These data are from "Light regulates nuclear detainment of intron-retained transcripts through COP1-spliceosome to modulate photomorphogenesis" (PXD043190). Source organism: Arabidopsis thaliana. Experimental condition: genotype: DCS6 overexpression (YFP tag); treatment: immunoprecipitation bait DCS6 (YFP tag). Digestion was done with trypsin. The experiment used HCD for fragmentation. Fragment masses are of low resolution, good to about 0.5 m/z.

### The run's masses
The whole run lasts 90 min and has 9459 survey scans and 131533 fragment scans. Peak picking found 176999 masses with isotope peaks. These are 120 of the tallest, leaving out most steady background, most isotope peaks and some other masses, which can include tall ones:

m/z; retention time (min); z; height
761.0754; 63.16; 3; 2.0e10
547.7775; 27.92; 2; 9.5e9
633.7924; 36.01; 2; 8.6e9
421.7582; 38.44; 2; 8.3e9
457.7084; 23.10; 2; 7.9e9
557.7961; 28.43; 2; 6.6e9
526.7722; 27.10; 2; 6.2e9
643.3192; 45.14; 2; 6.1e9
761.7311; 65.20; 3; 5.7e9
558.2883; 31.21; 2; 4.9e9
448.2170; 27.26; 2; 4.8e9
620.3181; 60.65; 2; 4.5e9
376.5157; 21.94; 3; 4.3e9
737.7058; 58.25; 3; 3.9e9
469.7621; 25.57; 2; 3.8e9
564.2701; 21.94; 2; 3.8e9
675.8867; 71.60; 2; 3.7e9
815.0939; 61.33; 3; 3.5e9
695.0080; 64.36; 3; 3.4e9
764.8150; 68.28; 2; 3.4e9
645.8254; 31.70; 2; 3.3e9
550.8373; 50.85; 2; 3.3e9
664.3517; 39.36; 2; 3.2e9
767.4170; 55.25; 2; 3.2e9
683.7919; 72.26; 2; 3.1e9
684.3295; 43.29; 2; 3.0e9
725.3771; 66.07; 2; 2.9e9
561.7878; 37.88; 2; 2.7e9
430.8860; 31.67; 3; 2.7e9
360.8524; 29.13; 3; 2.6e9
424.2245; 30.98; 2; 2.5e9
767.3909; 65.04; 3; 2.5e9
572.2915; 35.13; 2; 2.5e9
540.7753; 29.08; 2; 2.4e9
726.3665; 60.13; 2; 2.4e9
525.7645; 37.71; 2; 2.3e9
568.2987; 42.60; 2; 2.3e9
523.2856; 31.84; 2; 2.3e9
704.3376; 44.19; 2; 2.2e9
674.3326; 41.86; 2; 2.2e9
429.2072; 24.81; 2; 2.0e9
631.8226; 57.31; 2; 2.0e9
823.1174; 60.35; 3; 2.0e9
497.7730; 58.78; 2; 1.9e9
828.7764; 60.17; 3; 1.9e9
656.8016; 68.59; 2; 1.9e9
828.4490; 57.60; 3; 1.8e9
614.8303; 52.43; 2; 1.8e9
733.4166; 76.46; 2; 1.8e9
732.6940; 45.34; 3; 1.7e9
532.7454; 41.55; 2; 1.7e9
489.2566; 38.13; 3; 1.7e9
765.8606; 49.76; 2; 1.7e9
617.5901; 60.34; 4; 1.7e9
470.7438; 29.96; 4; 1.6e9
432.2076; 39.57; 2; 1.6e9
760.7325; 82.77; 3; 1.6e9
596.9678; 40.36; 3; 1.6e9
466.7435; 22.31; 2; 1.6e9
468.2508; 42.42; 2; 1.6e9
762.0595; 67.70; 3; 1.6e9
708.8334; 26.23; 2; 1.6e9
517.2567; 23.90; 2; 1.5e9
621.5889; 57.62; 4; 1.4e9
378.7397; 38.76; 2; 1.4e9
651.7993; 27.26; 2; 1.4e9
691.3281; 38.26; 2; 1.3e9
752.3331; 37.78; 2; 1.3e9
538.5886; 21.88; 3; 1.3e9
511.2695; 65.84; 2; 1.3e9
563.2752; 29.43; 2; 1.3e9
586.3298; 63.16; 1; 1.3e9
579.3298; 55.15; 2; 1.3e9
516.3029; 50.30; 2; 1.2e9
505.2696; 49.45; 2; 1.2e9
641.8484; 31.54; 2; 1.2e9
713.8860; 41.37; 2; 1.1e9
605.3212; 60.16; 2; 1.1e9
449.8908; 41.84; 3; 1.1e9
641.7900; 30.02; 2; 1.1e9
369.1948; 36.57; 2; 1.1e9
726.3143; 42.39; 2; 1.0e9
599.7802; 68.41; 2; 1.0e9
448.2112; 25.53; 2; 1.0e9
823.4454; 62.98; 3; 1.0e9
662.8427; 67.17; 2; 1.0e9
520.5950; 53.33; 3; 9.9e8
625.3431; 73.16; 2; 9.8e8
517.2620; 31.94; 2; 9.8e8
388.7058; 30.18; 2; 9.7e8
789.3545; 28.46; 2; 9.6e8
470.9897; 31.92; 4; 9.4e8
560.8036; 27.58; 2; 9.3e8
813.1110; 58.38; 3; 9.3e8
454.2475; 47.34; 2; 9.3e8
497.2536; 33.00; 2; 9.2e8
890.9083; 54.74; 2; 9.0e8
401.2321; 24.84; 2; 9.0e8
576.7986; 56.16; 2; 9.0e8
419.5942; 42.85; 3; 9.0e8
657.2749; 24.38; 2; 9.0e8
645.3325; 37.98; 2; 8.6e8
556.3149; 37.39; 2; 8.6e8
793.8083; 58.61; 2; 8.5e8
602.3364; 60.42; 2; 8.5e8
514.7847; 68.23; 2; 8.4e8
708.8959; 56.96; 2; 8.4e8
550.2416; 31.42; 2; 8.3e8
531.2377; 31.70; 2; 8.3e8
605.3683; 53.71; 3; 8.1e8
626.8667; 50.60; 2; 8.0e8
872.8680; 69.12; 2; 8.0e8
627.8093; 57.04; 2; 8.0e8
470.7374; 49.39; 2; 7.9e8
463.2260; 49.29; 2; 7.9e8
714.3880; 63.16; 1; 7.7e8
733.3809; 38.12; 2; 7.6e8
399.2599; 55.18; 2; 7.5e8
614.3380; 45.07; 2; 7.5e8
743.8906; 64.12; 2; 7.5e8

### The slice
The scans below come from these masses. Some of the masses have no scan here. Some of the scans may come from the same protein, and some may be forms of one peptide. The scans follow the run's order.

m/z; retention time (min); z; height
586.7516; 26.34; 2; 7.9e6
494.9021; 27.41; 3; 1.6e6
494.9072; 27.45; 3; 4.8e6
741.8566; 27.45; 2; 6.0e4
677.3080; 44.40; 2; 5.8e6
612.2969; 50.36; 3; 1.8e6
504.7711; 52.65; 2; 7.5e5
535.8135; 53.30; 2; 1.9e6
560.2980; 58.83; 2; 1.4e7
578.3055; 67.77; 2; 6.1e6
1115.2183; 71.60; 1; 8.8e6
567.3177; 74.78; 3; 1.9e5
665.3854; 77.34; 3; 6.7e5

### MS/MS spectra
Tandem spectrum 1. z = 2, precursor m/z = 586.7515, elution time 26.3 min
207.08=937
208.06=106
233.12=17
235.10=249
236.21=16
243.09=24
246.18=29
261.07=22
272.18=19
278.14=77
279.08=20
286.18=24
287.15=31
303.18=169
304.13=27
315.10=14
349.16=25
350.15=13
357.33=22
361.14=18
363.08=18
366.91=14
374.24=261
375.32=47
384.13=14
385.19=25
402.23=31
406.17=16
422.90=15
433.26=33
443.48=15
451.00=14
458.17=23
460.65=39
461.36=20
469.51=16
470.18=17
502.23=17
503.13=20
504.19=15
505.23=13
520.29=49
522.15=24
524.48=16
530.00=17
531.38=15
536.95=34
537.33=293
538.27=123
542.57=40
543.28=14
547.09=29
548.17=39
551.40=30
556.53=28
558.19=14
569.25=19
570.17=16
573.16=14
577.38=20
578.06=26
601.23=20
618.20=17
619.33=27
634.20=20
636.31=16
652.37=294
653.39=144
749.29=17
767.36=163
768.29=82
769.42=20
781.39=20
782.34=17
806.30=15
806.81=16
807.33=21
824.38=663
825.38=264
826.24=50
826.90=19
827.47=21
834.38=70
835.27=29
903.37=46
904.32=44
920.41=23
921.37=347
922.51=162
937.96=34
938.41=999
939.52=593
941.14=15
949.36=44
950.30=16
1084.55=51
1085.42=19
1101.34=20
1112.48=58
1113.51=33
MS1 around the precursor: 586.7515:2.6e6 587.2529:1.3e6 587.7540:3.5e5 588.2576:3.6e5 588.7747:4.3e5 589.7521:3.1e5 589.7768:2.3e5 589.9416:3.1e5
Interpreted peaks:
- y2 +AR, 246.18
- y3 +G, 303.18
- y4 +A, 374.24
- y5 +Y, 537.33
- y6 +D, 652.37
- y7 +D, 767.36
- y8 +G, 824.38
- y9 +N, 938.41
- y10++ +Y, 551.40
- b2 +AY, 235.10
- b3 +N, 349.16
- y3-NH3, 286.18
- y5-NH3, 520.29
- y8-NH3, 807.33
- y9-H2O, 920.41
- y9-NH3, 921.37
- y10-NH3, 1084.55
- a2, 207.08
- y4 13C, 375.32
- y5 13C, 538.27
- y6 13C, 653.39
- y7 13C, 768.29
- y8 13C, 825.38
- y9-NH3 13C, 922.51
- y9 13C, 939.52
- y10-NH3 13C, 1085.42
Putative peptide: AYNGDDYAGAR
Reliability: secure, 99%

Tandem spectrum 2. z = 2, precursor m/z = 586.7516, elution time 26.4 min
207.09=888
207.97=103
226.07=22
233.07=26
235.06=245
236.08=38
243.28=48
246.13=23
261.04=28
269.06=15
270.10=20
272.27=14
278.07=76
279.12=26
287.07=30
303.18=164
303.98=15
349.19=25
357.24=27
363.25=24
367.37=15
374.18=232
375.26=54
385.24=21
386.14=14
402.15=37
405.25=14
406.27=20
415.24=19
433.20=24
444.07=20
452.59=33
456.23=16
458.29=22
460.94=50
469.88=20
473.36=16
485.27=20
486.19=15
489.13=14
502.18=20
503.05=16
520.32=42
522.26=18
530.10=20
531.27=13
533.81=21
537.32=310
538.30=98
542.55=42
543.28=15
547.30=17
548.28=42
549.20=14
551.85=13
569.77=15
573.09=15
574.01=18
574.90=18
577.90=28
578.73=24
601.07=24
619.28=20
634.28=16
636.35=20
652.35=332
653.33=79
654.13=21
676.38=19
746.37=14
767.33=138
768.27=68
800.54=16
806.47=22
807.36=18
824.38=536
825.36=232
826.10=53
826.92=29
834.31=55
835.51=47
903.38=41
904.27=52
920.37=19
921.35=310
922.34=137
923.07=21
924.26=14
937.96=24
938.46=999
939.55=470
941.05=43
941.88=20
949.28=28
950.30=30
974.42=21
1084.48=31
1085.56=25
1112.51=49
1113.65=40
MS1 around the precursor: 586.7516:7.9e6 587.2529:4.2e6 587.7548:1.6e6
Same precursor as scan 1 and at about the same time. Shared peaks include scan 1's y2, y3, y4, y5, y6, y7, y8 and y9.
Interpreted peaks:
- y2 +AR, 246.13
- y3 +G, 303.18
- y4 +A, 374.18
- y5 +Y, 537.32
- y6 +D, 652.35
- y7 +D, 767.33
- y8 +G, 824.38
- y9 +N, 938.46
- b2 +AY, 235.06
- b3 +N, 349.19
- y4-NH3, 357.24
- y5-NH3, 520.32
- y9-NH3, 921.35
- y10-NH3, 1084.48
- b6-NH3, 619.28
- a2, 207.09
- y4 13C, 375.26
- y5 13C, 538.30
- y6 13C, 653.33
- y7 13C, 768.27
- y8 13C, 825.36
- y9-NH3 13C, 922.34
- y9 13C, 939.55
- y10-NH3 13C, 1085.56
Putative peptide: AYNGDDYAGAR
Reliability: secure, 99%

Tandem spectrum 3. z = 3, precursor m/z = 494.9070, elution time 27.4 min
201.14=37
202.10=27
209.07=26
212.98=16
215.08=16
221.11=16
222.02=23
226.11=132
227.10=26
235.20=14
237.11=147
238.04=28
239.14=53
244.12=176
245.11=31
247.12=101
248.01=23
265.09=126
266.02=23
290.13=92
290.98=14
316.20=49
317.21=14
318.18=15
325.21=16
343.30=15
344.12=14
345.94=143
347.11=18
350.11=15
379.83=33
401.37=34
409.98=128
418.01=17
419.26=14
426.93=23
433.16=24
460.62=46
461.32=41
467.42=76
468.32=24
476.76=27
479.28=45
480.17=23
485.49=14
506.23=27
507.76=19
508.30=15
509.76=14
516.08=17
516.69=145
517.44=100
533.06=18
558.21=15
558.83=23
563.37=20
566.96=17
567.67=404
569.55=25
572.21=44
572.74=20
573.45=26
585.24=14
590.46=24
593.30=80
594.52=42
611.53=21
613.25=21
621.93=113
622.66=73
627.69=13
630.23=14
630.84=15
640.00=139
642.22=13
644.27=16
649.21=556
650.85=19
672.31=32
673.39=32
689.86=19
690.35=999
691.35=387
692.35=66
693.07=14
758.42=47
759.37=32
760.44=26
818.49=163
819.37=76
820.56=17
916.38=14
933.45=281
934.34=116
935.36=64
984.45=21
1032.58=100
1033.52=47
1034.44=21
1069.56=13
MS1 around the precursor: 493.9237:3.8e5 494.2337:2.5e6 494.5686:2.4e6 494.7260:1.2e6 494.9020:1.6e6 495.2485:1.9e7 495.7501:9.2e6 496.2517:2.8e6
Interpreted peaks:
- y2 +DR, 290.13
- y4 +SE, 506.23
- y5 +S, 593.30
- y6 +P, 690.35
- y6++, 345.94
- y7 +K, 818.49
- y7++, 409.98
- y8 +D, 933.45
- y8++, 467.42
- y9 +V, 1032.58
- y9++, 516.69
- y10++ +T, 567.67
- y11++ +Y, 649.21
- b4++, 226.11
- y6-H2O, 672.31
- y11-H2O++, 640.00
- y6 13C, 691.35
- y7 13C, 819.37
- y8 13C, 934.34
- y9 13C, 1033.52
Putative peptide: SVYTVDKPSSEDR
Reliability: secure, 99%

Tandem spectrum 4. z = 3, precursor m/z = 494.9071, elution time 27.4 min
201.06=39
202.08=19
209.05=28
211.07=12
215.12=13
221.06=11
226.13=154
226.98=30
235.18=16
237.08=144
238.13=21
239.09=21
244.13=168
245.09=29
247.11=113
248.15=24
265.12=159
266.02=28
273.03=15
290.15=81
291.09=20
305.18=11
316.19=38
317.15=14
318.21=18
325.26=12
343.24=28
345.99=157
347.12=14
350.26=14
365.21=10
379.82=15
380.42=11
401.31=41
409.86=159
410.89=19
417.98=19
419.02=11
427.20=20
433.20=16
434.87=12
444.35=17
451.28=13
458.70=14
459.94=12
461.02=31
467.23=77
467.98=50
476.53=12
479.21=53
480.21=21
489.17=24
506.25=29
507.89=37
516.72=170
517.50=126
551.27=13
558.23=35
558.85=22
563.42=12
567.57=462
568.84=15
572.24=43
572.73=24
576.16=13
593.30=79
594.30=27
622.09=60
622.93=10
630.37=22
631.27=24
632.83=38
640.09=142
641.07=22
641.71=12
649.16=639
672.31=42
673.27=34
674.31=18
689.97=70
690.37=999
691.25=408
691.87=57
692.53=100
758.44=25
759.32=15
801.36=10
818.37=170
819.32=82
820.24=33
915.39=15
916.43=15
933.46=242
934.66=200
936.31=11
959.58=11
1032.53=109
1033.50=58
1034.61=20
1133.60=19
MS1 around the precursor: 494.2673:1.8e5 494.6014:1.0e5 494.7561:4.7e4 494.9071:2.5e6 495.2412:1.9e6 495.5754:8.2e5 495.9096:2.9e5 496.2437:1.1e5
The same precursor as scan 3 and at about the same time. Shared peaks include that scan's y7, y7++, y8, y8++, y9, y9++, y10++ and y11++.
Interpreted peaks:
- y2 +DR, 290.15
- y4 +SE, 506.25
- y5 +S, 593.30
- y6 +P, 690.37
- y6++, 345.99
- y7 +K, 818.37
- y7++, 409.86
- y8 +D, 933.46
- y8++, 467.23
- y9 +V, 1032.53
- y9++, 516.72
- y10++ +T, 567.57
- y11++ +Y, 649.16
- b4++, 226.13
- y6-H2O, 672.31
- y5 13C, 594.30
- y6 13C, 691.25
- y7 13C, 819.32
- y9 13C, 1033.50
Putative peptide: SVYTVDKPSSEDR
Reliability: secure, 99%

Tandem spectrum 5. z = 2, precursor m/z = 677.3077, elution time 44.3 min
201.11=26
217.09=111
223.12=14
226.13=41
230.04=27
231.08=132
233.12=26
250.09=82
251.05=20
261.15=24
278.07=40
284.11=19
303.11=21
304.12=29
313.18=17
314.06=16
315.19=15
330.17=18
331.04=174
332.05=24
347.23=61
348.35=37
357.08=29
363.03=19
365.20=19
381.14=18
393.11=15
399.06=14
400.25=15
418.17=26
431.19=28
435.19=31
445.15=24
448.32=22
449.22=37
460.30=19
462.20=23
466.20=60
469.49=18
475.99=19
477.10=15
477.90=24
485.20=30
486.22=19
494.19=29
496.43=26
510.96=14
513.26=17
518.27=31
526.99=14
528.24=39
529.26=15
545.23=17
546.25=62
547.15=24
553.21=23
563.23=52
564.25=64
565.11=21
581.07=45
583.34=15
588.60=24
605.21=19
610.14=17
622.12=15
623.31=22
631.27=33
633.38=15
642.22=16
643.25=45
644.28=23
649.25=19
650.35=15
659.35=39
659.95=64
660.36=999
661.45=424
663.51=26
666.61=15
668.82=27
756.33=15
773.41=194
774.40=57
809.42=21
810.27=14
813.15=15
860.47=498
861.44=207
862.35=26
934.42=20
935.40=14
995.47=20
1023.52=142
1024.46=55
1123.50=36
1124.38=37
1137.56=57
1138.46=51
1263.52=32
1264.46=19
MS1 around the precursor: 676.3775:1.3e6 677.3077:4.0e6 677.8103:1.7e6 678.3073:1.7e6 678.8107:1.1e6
Interpreted peaks:
- y2 +ER, 304.12
- y3 +M, 435.19
- y5 +PQ, 660.36
- y6 +I, 773.41
- y7 +S, 860.47
- y8 +Y, 1023.52
- y9 +N, 1137.56
- b2 +TD, 217.09
- b3 +N, 331.04
- b4 +Y, 494.19
- y3-NH3, 418.17
- y4-NH3, 546.25
- y5-NH3, 643.25
- b5-NH3, 564.25
- a3, 303.11
- a4, 466.20
- a5, 553.21
- y4-NH3 13C, 547.15
- b5-NH3 13C, 565.11
- y5-NH3 13C, 644.28
- y5 13C, 661.45
- y7 13C, 861.44
- y8 13C, 1024.46
- y9 13C, 1138.46
Putative peptide: TDNYSIPQMER
Reliability: secure, 99%

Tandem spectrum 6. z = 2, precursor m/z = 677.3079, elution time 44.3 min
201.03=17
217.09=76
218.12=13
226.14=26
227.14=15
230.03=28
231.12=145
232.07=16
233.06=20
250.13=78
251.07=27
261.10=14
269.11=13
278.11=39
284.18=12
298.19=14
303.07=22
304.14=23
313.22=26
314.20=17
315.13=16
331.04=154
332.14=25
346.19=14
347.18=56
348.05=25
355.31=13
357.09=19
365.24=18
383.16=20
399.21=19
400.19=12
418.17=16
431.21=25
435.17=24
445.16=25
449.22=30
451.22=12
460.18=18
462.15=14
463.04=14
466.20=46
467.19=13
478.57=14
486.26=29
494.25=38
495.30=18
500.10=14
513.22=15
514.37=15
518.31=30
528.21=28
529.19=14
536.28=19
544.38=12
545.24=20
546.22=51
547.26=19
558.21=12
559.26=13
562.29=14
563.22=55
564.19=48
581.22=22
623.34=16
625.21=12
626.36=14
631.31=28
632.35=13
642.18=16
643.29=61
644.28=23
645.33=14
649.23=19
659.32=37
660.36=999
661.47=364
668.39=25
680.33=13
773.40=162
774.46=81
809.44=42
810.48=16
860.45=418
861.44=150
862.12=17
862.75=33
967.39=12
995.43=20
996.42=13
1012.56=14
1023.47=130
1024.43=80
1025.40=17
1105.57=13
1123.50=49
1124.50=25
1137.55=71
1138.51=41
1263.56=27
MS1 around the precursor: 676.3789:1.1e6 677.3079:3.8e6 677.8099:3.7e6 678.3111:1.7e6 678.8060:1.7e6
The same precursor as scan 5 and at about the same time. The peaks in common include that scan's b4, y2, y3, y5, y6, y7, y8 and y9.
Interpreted peaks:
- y2 +ER, 304.14
- y3 +M, 435.17
- y5 +PQ, 660.36
- y6 +I, 773.40
- y7 +S, 860.45
- y8 +Y, 1023.47
- y9 +N, 1137.55
- b2 +TD, 217.09
- b3 +N, 331.04
- b4 +Y, 494.25
- b5 +S, 581.22
- y4-NH3, 546.22
- y5-NH3, 643.29
- b3-H2O, 313.22
- a3, 303.07
- a4, 466.20
- precursor-H2O++, 668.39
- y4-NH3 13C, 547.26
- y5-NH3 13C, 644.28
- y5 13C, 661.47
- y6 13C, 774.46
- y7 13C, 861.44
- y8 13C, 1024.43
- y9 13C, 1138.51
Putative peptide: TDNYSIPQMER
Reliability: secure, 99%

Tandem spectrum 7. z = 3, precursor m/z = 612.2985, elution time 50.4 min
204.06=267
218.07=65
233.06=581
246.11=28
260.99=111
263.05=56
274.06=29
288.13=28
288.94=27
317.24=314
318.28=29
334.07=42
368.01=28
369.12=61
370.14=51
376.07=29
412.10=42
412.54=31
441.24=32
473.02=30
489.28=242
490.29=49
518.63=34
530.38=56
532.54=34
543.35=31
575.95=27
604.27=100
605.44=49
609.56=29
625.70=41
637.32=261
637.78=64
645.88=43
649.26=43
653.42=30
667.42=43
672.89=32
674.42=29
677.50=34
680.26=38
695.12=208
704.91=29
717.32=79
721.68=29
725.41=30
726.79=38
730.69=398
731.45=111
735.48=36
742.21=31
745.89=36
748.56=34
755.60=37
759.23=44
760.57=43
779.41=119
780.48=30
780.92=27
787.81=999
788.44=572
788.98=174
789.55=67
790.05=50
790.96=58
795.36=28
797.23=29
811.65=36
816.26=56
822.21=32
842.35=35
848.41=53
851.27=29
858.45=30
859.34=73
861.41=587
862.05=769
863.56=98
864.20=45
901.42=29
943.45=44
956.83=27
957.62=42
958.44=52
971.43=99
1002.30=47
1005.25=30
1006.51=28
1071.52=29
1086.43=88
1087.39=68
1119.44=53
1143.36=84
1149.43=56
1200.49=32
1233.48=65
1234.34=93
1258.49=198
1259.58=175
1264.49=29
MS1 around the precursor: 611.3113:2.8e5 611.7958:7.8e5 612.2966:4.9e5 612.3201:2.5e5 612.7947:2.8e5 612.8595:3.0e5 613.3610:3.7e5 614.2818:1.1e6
Interpreted peaks:
- y2 +GK, 204.06
- y3 +L, 317.24
- y5 +GD, 489.28
- y6 +D, 604.27
- y7 +I, 717.32
- y12++, 637.32
- y13++ +D, 695.12
- y14++ +A, 730.69
- y15++ +D, 787.81
- y16++ +F, 861.41
- b2 +IF, 260.99
- b3 +D, 376.07
- a2, 233.06
- y5 13C, 490.29
- y6 13C, 605.44
Putative peptide: IFDADDRGEVIDGDLGK
Reliability: secure, 99%

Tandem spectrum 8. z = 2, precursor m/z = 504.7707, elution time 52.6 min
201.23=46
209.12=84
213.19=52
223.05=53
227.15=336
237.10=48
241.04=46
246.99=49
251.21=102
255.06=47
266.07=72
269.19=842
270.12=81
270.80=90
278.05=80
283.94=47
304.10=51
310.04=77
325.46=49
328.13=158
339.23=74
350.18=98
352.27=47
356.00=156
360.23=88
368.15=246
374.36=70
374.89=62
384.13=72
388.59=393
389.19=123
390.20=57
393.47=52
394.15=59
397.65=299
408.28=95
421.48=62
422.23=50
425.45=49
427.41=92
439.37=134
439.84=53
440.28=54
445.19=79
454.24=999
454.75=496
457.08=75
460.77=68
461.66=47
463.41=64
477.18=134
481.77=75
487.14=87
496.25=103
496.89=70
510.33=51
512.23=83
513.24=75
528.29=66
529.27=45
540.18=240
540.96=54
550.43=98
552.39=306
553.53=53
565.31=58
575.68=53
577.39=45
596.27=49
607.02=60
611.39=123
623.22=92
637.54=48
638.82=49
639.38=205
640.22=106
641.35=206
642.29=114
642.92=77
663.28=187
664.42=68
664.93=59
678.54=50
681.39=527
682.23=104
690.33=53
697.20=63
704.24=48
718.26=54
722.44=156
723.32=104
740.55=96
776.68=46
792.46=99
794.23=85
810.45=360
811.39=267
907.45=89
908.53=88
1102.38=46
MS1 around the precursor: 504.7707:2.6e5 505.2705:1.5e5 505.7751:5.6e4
Interpreted peaks:
- y2 +HI, 269.19
- y3 +V, 368.15
- y5 +AL, 552.39
- y6 +E, 681.39
- y7 +E, 810.45
- y8 +P, 907.45
- y8++, 454.24
- b3 +TPE, 328.13
- b5 +EA, 528.29
- b6 +L, 641.35
- y2-H2O, 251.21
- y3-H2O, 350.18
- y7-H2O, 792.46
- b6-H2O, 623.22
- b7-H2O, 722.44
- y5 13C, 553.53
- b6 13C, 642.29
- y6 13C, 682.23
Putative peptide: TPEEALVHI
Reliability: secure, 99%

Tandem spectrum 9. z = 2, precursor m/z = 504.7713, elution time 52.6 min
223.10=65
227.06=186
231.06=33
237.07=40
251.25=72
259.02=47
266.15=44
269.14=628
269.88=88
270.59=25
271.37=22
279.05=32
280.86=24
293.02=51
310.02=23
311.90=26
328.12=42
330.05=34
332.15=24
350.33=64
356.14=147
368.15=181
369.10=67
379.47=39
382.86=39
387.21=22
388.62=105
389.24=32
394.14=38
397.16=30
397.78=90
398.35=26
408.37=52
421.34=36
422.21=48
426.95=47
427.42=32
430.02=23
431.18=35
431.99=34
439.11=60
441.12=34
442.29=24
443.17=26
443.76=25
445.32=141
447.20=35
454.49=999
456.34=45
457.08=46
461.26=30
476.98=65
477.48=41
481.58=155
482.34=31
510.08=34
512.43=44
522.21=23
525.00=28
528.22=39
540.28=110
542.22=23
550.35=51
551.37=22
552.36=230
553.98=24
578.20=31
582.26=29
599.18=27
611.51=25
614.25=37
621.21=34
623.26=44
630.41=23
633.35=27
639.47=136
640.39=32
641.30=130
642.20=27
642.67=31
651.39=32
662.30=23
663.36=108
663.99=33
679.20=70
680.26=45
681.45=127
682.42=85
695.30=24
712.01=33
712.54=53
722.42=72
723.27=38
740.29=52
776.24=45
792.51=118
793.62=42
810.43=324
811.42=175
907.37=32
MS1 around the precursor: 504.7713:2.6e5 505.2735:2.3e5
The same precursor as scan 8 and at about the same time. Shared peaks include scan 8's b5, b6, y2, y3, y5, y6, y7 and y8++.
Interpreted peaks:
- y2 +HI, 269.14
- y3 +V, 368.15
- y5 +AL, 552.36
- y6 +E, 681.45
- y7 +E, 810.43
- y8++ +P, 454.49
- b3 +TPE, 328.12
- b5 +EA, 528.22
- b6 +L, 641.30
- b7 +V, 740.29
- y6-H2O, 663.36
- y7-H2O, 792.51
- y8-H2O++, 445.32
- b6-H2O, 623.26
- b7-H2O, 722.42
- b6 13C, 642.20
- b7-H2O 13C, 723.27
- y7-H2O 13C, 793.62
- y7 13C, 811.42
Putative peptide: TPEEALVHI
Reliability: secure, 99%

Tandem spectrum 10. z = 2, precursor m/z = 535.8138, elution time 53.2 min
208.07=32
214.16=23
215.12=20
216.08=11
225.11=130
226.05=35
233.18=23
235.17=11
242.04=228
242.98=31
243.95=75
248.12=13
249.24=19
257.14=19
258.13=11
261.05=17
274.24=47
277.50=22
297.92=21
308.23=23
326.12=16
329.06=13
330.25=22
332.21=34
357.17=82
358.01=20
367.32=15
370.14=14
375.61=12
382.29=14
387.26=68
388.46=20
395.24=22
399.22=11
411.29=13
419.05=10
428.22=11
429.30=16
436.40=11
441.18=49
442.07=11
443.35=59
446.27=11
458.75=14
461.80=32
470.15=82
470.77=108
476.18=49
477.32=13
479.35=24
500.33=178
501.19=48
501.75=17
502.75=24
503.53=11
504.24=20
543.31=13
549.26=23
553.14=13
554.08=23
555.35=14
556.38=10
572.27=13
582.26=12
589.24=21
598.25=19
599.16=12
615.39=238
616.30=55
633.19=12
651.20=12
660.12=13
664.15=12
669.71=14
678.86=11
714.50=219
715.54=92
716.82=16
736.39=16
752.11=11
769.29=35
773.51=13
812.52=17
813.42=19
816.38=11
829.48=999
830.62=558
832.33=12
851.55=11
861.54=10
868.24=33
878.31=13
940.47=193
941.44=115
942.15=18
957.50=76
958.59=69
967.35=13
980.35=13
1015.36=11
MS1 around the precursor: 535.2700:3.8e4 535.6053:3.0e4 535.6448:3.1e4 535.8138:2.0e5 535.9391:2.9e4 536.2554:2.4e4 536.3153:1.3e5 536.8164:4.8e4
Interpreted peaks:
- y2 +VR, 274.24
- y3 +I, 387.26
- y4 +L, 500.33
- y5 +D, 615.39
- y5++, 308.23
- y6 +V, 714.50
- y7 +D, 829.48
- y8 +Q, 957.50
- y8++, 479.35
- b2 +LQ, 242.04
- b3 +D, 357.17
- y8-NH3, 940.47
- b2-NH3, 225.11
- a2, 214.16
- b3 13C, 358.01
- y3 13C, 388.46
- y4 13C, 501.19
- y5 13C, 616.30
- y6 13C, 715.54
- y7 13C, 830.62
- y8-NH3 13C, 941.44
Putative peptide: LQDVDLIVR
Reliability: secure, 99%

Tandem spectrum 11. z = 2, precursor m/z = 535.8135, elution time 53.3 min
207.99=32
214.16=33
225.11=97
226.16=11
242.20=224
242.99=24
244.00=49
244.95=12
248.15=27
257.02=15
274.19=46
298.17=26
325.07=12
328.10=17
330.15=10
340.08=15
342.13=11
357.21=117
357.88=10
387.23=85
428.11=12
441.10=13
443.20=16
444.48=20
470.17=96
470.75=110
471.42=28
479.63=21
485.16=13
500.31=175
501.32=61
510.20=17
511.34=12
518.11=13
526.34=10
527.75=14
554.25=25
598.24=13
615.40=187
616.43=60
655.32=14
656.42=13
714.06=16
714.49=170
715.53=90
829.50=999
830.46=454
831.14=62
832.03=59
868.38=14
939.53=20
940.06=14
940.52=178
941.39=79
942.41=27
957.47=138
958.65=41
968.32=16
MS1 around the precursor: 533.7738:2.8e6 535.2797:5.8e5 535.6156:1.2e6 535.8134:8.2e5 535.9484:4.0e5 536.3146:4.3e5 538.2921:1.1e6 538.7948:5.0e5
Same precursor as scan 10 and at about the same time. Shared peaks include that scan's b3, y2, y3, y4, y5, y6, y7 and y8.
Interpreted peaks:
- y2 +VR, 274.19
- y3 +I, 387.23
- y4 +L, 500.31
- y5 +D, 615.40
- y6 +V, 714.49
- y7 +D, 829.50
- y8 +Q, 957.47
- b2 +LQ, 242.20
- b3 +D, 357.21
- y8-H2O, 939.53
- y8-NH3, 940.52
- b2-NH3, 225.11
- b5-NH3, 554.25
- a2, 214.16
- y4 13C, 501.32
- y5 13C, 616.43
- y6 13C, 715.53
- y7 13C, 830.46
- y8-NH3 13C, 941.39
- y8 13C, 958.65
Putative peptide: LQDVDLIVR
Reliability: secure, 99%

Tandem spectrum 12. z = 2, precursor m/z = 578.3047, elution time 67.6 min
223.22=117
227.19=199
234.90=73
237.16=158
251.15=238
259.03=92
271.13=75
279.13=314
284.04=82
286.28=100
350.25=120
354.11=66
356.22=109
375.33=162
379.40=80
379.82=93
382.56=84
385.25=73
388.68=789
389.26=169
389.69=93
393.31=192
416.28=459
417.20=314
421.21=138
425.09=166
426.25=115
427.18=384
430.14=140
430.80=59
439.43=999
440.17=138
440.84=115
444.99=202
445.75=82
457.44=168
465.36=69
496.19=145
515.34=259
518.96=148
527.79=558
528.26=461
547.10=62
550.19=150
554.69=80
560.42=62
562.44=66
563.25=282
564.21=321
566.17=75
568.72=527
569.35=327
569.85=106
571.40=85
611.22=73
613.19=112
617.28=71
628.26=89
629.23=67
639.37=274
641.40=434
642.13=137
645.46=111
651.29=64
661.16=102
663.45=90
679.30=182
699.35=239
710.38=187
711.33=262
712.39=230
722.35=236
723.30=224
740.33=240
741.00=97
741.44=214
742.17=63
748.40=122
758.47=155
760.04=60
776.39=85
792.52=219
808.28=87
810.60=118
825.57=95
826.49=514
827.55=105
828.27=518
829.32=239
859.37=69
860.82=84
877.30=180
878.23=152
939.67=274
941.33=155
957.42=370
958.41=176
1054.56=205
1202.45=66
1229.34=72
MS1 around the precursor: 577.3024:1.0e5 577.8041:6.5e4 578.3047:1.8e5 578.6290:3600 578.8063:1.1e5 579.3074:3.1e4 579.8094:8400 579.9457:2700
Relative to scan 9, the neutral mass is about 147.07 Da heavier. The peaks in common include that scan's b5, b6 and b7. Shifted by that mass: that scan's y2 to 416.28 (y3 here), y3 to 515.34 (y4 here), y5 to 699.35 (y6 here), y6 to 828.27 (y7 here), y7 to 957.42 (y8 here).
Interpreted peaks:
- y2 +IF, 279.13
- y3 +H, 416.28
- y4 +V, 515.34
- y5 +L, 628.26
- y6 +A, 699.35
- y6++, 350.25
- y7 +E, 828.27
- y8 +E, 957.42
- y9 +P, 1054.56
- y9++, 527.79
- b5, 528.26
- b6 +L, 641.40
- b7 +V, 740.33
- b8 +H, 877.30
- b8++, 439.43
- b7-H2O, 722.35
- b8-H2O, 859.37
- precursor-H2O++, 569.35
- y7 13C, 829.32
- y8 13C, 958.41
Putative peptide: TPEEALVHIF
Reliability: secure, 99%

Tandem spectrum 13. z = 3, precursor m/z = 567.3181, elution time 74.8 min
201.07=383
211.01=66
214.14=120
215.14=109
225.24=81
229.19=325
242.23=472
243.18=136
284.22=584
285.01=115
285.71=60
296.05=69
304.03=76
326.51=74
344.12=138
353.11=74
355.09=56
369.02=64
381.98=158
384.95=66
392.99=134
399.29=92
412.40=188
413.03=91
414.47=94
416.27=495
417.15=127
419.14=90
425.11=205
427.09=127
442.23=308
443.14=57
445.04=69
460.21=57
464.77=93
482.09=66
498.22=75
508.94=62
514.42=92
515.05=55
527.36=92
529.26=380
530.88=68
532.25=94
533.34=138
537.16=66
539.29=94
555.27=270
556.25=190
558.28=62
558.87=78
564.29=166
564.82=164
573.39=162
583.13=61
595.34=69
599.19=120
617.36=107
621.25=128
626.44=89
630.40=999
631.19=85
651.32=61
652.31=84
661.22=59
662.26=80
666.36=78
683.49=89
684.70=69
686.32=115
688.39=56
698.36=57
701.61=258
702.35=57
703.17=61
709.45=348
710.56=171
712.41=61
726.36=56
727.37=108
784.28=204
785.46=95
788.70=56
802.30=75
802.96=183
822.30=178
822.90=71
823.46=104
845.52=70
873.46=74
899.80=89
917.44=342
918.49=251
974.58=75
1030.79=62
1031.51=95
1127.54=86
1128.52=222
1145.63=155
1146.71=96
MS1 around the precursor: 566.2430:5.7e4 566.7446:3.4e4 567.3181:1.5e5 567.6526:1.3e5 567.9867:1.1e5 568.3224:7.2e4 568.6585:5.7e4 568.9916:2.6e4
Interpreted peaks:
- y3 +LQR, 416.27
- y4 +L, 529.26
- y5 +T, 630.40
- y8 +DTA, 917.44
- y10 +PM, 1145.63
- y10++, 573.39
- b2 +SI, 201.07
- b4 +IQ, 442.23
- b5 +I, 555.27
- b6 +P, 652.31
- y9-NH3, 1031.51
- y10-NH3, 1128.52
- y3 13C, 417.15
- b4 13C, 443.14
- y8 13C, 918.49
- y10 13C, 1146.71
Putative peptide: SIIQIPMDTATLLQR
Reliability: secure, 99%

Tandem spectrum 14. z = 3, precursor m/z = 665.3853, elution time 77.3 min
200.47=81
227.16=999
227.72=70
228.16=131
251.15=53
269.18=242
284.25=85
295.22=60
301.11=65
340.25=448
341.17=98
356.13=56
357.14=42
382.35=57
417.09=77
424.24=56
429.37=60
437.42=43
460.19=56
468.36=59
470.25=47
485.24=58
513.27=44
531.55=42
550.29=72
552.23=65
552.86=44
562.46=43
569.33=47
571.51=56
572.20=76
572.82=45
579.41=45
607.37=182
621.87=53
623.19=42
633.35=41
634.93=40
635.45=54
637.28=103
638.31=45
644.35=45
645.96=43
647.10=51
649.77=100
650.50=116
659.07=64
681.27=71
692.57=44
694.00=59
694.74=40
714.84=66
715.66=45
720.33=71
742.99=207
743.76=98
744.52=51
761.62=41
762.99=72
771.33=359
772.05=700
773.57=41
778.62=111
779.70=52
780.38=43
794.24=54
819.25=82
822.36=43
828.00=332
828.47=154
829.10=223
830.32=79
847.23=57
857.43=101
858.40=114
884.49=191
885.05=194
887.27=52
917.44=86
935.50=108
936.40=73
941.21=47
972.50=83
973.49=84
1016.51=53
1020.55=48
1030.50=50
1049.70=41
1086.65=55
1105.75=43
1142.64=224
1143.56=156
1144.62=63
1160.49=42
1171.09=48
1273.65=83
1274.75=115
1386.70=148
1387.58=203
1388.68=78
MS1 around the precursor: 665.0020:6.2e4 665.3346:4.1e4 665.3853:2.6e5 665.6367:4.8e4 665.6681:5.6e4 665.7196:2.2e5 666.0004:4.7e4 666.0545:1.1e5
Interpreted peaks:
- y2 +LH, 269.18
- y3 +I, 382.35
- y5 +PA, 550.29
- y6 +G, 607.37
- y8 +HL, 857.43
- y9 +D, 972.50
- y11 +GL, 1142.64
- y13++ +GV, 649.77
- y15++ +GE, 742.99
- y17++ +LG, 828.00
- y18++ +L, 884.49
- y19++ +L, 941.21
- b2 +LL, 227.16
- b3 +L, 340.25
- b6++ +LGG, 284.25
- b12++, 569.33
- b13 +H, 1274.75
- y2-H2O, 251.15
- y16++ or b16++, 771.33
- y11 13C, 1143.56
Putative peptide: LLLLGGEGVGLDHLGPAILH
Reliability: secure, 99%

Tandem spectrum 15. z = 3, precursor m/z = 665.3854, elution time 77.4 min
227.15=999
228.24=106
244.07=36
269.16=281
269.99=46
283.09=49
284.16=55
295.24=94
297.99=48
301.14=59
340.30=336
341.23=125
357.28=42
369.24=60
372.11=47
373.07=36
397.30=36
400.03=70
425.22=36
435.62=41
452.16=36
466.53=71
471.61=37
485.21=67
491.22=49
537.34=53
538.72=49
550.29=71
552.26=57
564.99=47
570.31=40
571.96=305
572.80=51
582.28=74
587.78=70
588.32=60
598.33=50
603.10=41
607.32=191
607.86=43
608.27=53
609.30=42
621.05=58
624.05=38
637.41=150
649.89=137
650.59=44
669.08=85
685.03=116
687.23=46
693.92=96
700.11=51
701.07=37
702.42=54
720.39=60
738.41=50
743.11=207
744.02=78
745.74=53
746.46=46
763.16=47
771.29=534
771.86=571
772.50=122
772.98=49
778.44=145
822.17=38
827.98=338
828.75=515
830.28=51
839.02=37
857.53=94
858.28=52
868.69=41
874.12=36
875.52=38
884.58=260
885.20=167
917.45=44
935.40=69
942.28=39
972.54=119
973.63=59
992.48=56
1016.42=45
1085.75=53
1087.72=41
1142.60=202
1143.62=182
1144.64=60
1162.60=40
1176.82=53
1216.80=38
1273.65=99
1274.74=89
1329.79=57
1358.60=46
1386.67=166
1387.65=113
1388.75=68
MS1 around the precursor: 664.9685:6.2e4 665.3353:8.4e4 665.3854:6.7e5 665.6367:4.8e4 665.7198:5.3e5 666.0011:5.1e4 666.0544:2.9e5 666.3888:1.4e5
Same precursor as scan 14 and at about the same time. Shared peaks include scan 14's y6, y8, y9, y11, y13++, y15++, y17++ and y18++.
Interpreted peaks:
- y2 +LH, 269.16
- y5 +PAI, 550.29
- y6 +G, 607.32
- y7 +L, 720.39
- y8 +H, 857.53
- y9 +D, 972.54
- y11 +GL, 1142.60
- y11++, 571.96
- y13++ +GV, 649.89
- y15++ +GE, 743.11
- y17++ +LG, 827.98
- y18++ +L, 884.58
- b2 +LL, 227.15
- b3 +L, 340.30
- y7-H2O, 702.42
- y16++ or b16++, 771.29
- y9 13C, 973.63
- y11 13C, 1143.62
Putative peptide: LLLLGGEGVGLDHLGPAILH
Reliability: secure, 99%

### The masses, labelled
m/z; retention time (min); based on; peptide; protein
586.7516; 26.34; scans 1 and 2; AYNGDDYAGAR; At1g05910
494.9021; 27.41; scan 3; SVYTVDKPSSEDR; At1g05910
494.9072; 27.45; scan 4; SVYTVDKPSSEDR; At1g05910
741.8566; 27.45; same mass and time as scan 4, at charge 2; SVYTVDKPSSEDR; At1g05910
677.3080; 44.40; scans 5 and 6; TDNYSIPQMER; At1g05910
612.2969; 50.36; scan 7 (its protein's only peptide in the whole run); IFDADDRGEVIDGDLGK; STL2 (rests on one peptide)
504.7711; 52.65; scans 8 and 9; TPEEALVHI; At1g05910
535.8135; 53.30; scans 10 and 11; LQDVDLIVR; At1g05910
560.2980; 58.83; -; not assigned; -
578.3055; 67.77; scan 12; TPEEALVHIF; At1g05910
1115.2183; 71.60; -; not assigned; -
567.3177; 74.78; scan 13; SIIQIPMDTATLLQR; At1g05910
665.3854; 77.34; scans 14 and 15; LLLLGGEGVGLDHLGPAILH; At1g05910

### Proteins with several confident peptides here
- Scans 1, 2, 3, 4, 5, 6, 8, 9, 10, 11, 12, 13, 14 and 15: 8 peptides of ATPase family AAA domain-containing protein At1g05910 (At1g05910, F4IAE9). These scans cover residues 708-727, 750-759, 826-838, 932-946, 959-967, 971-981 and 1158-1168 of its 1210 residues.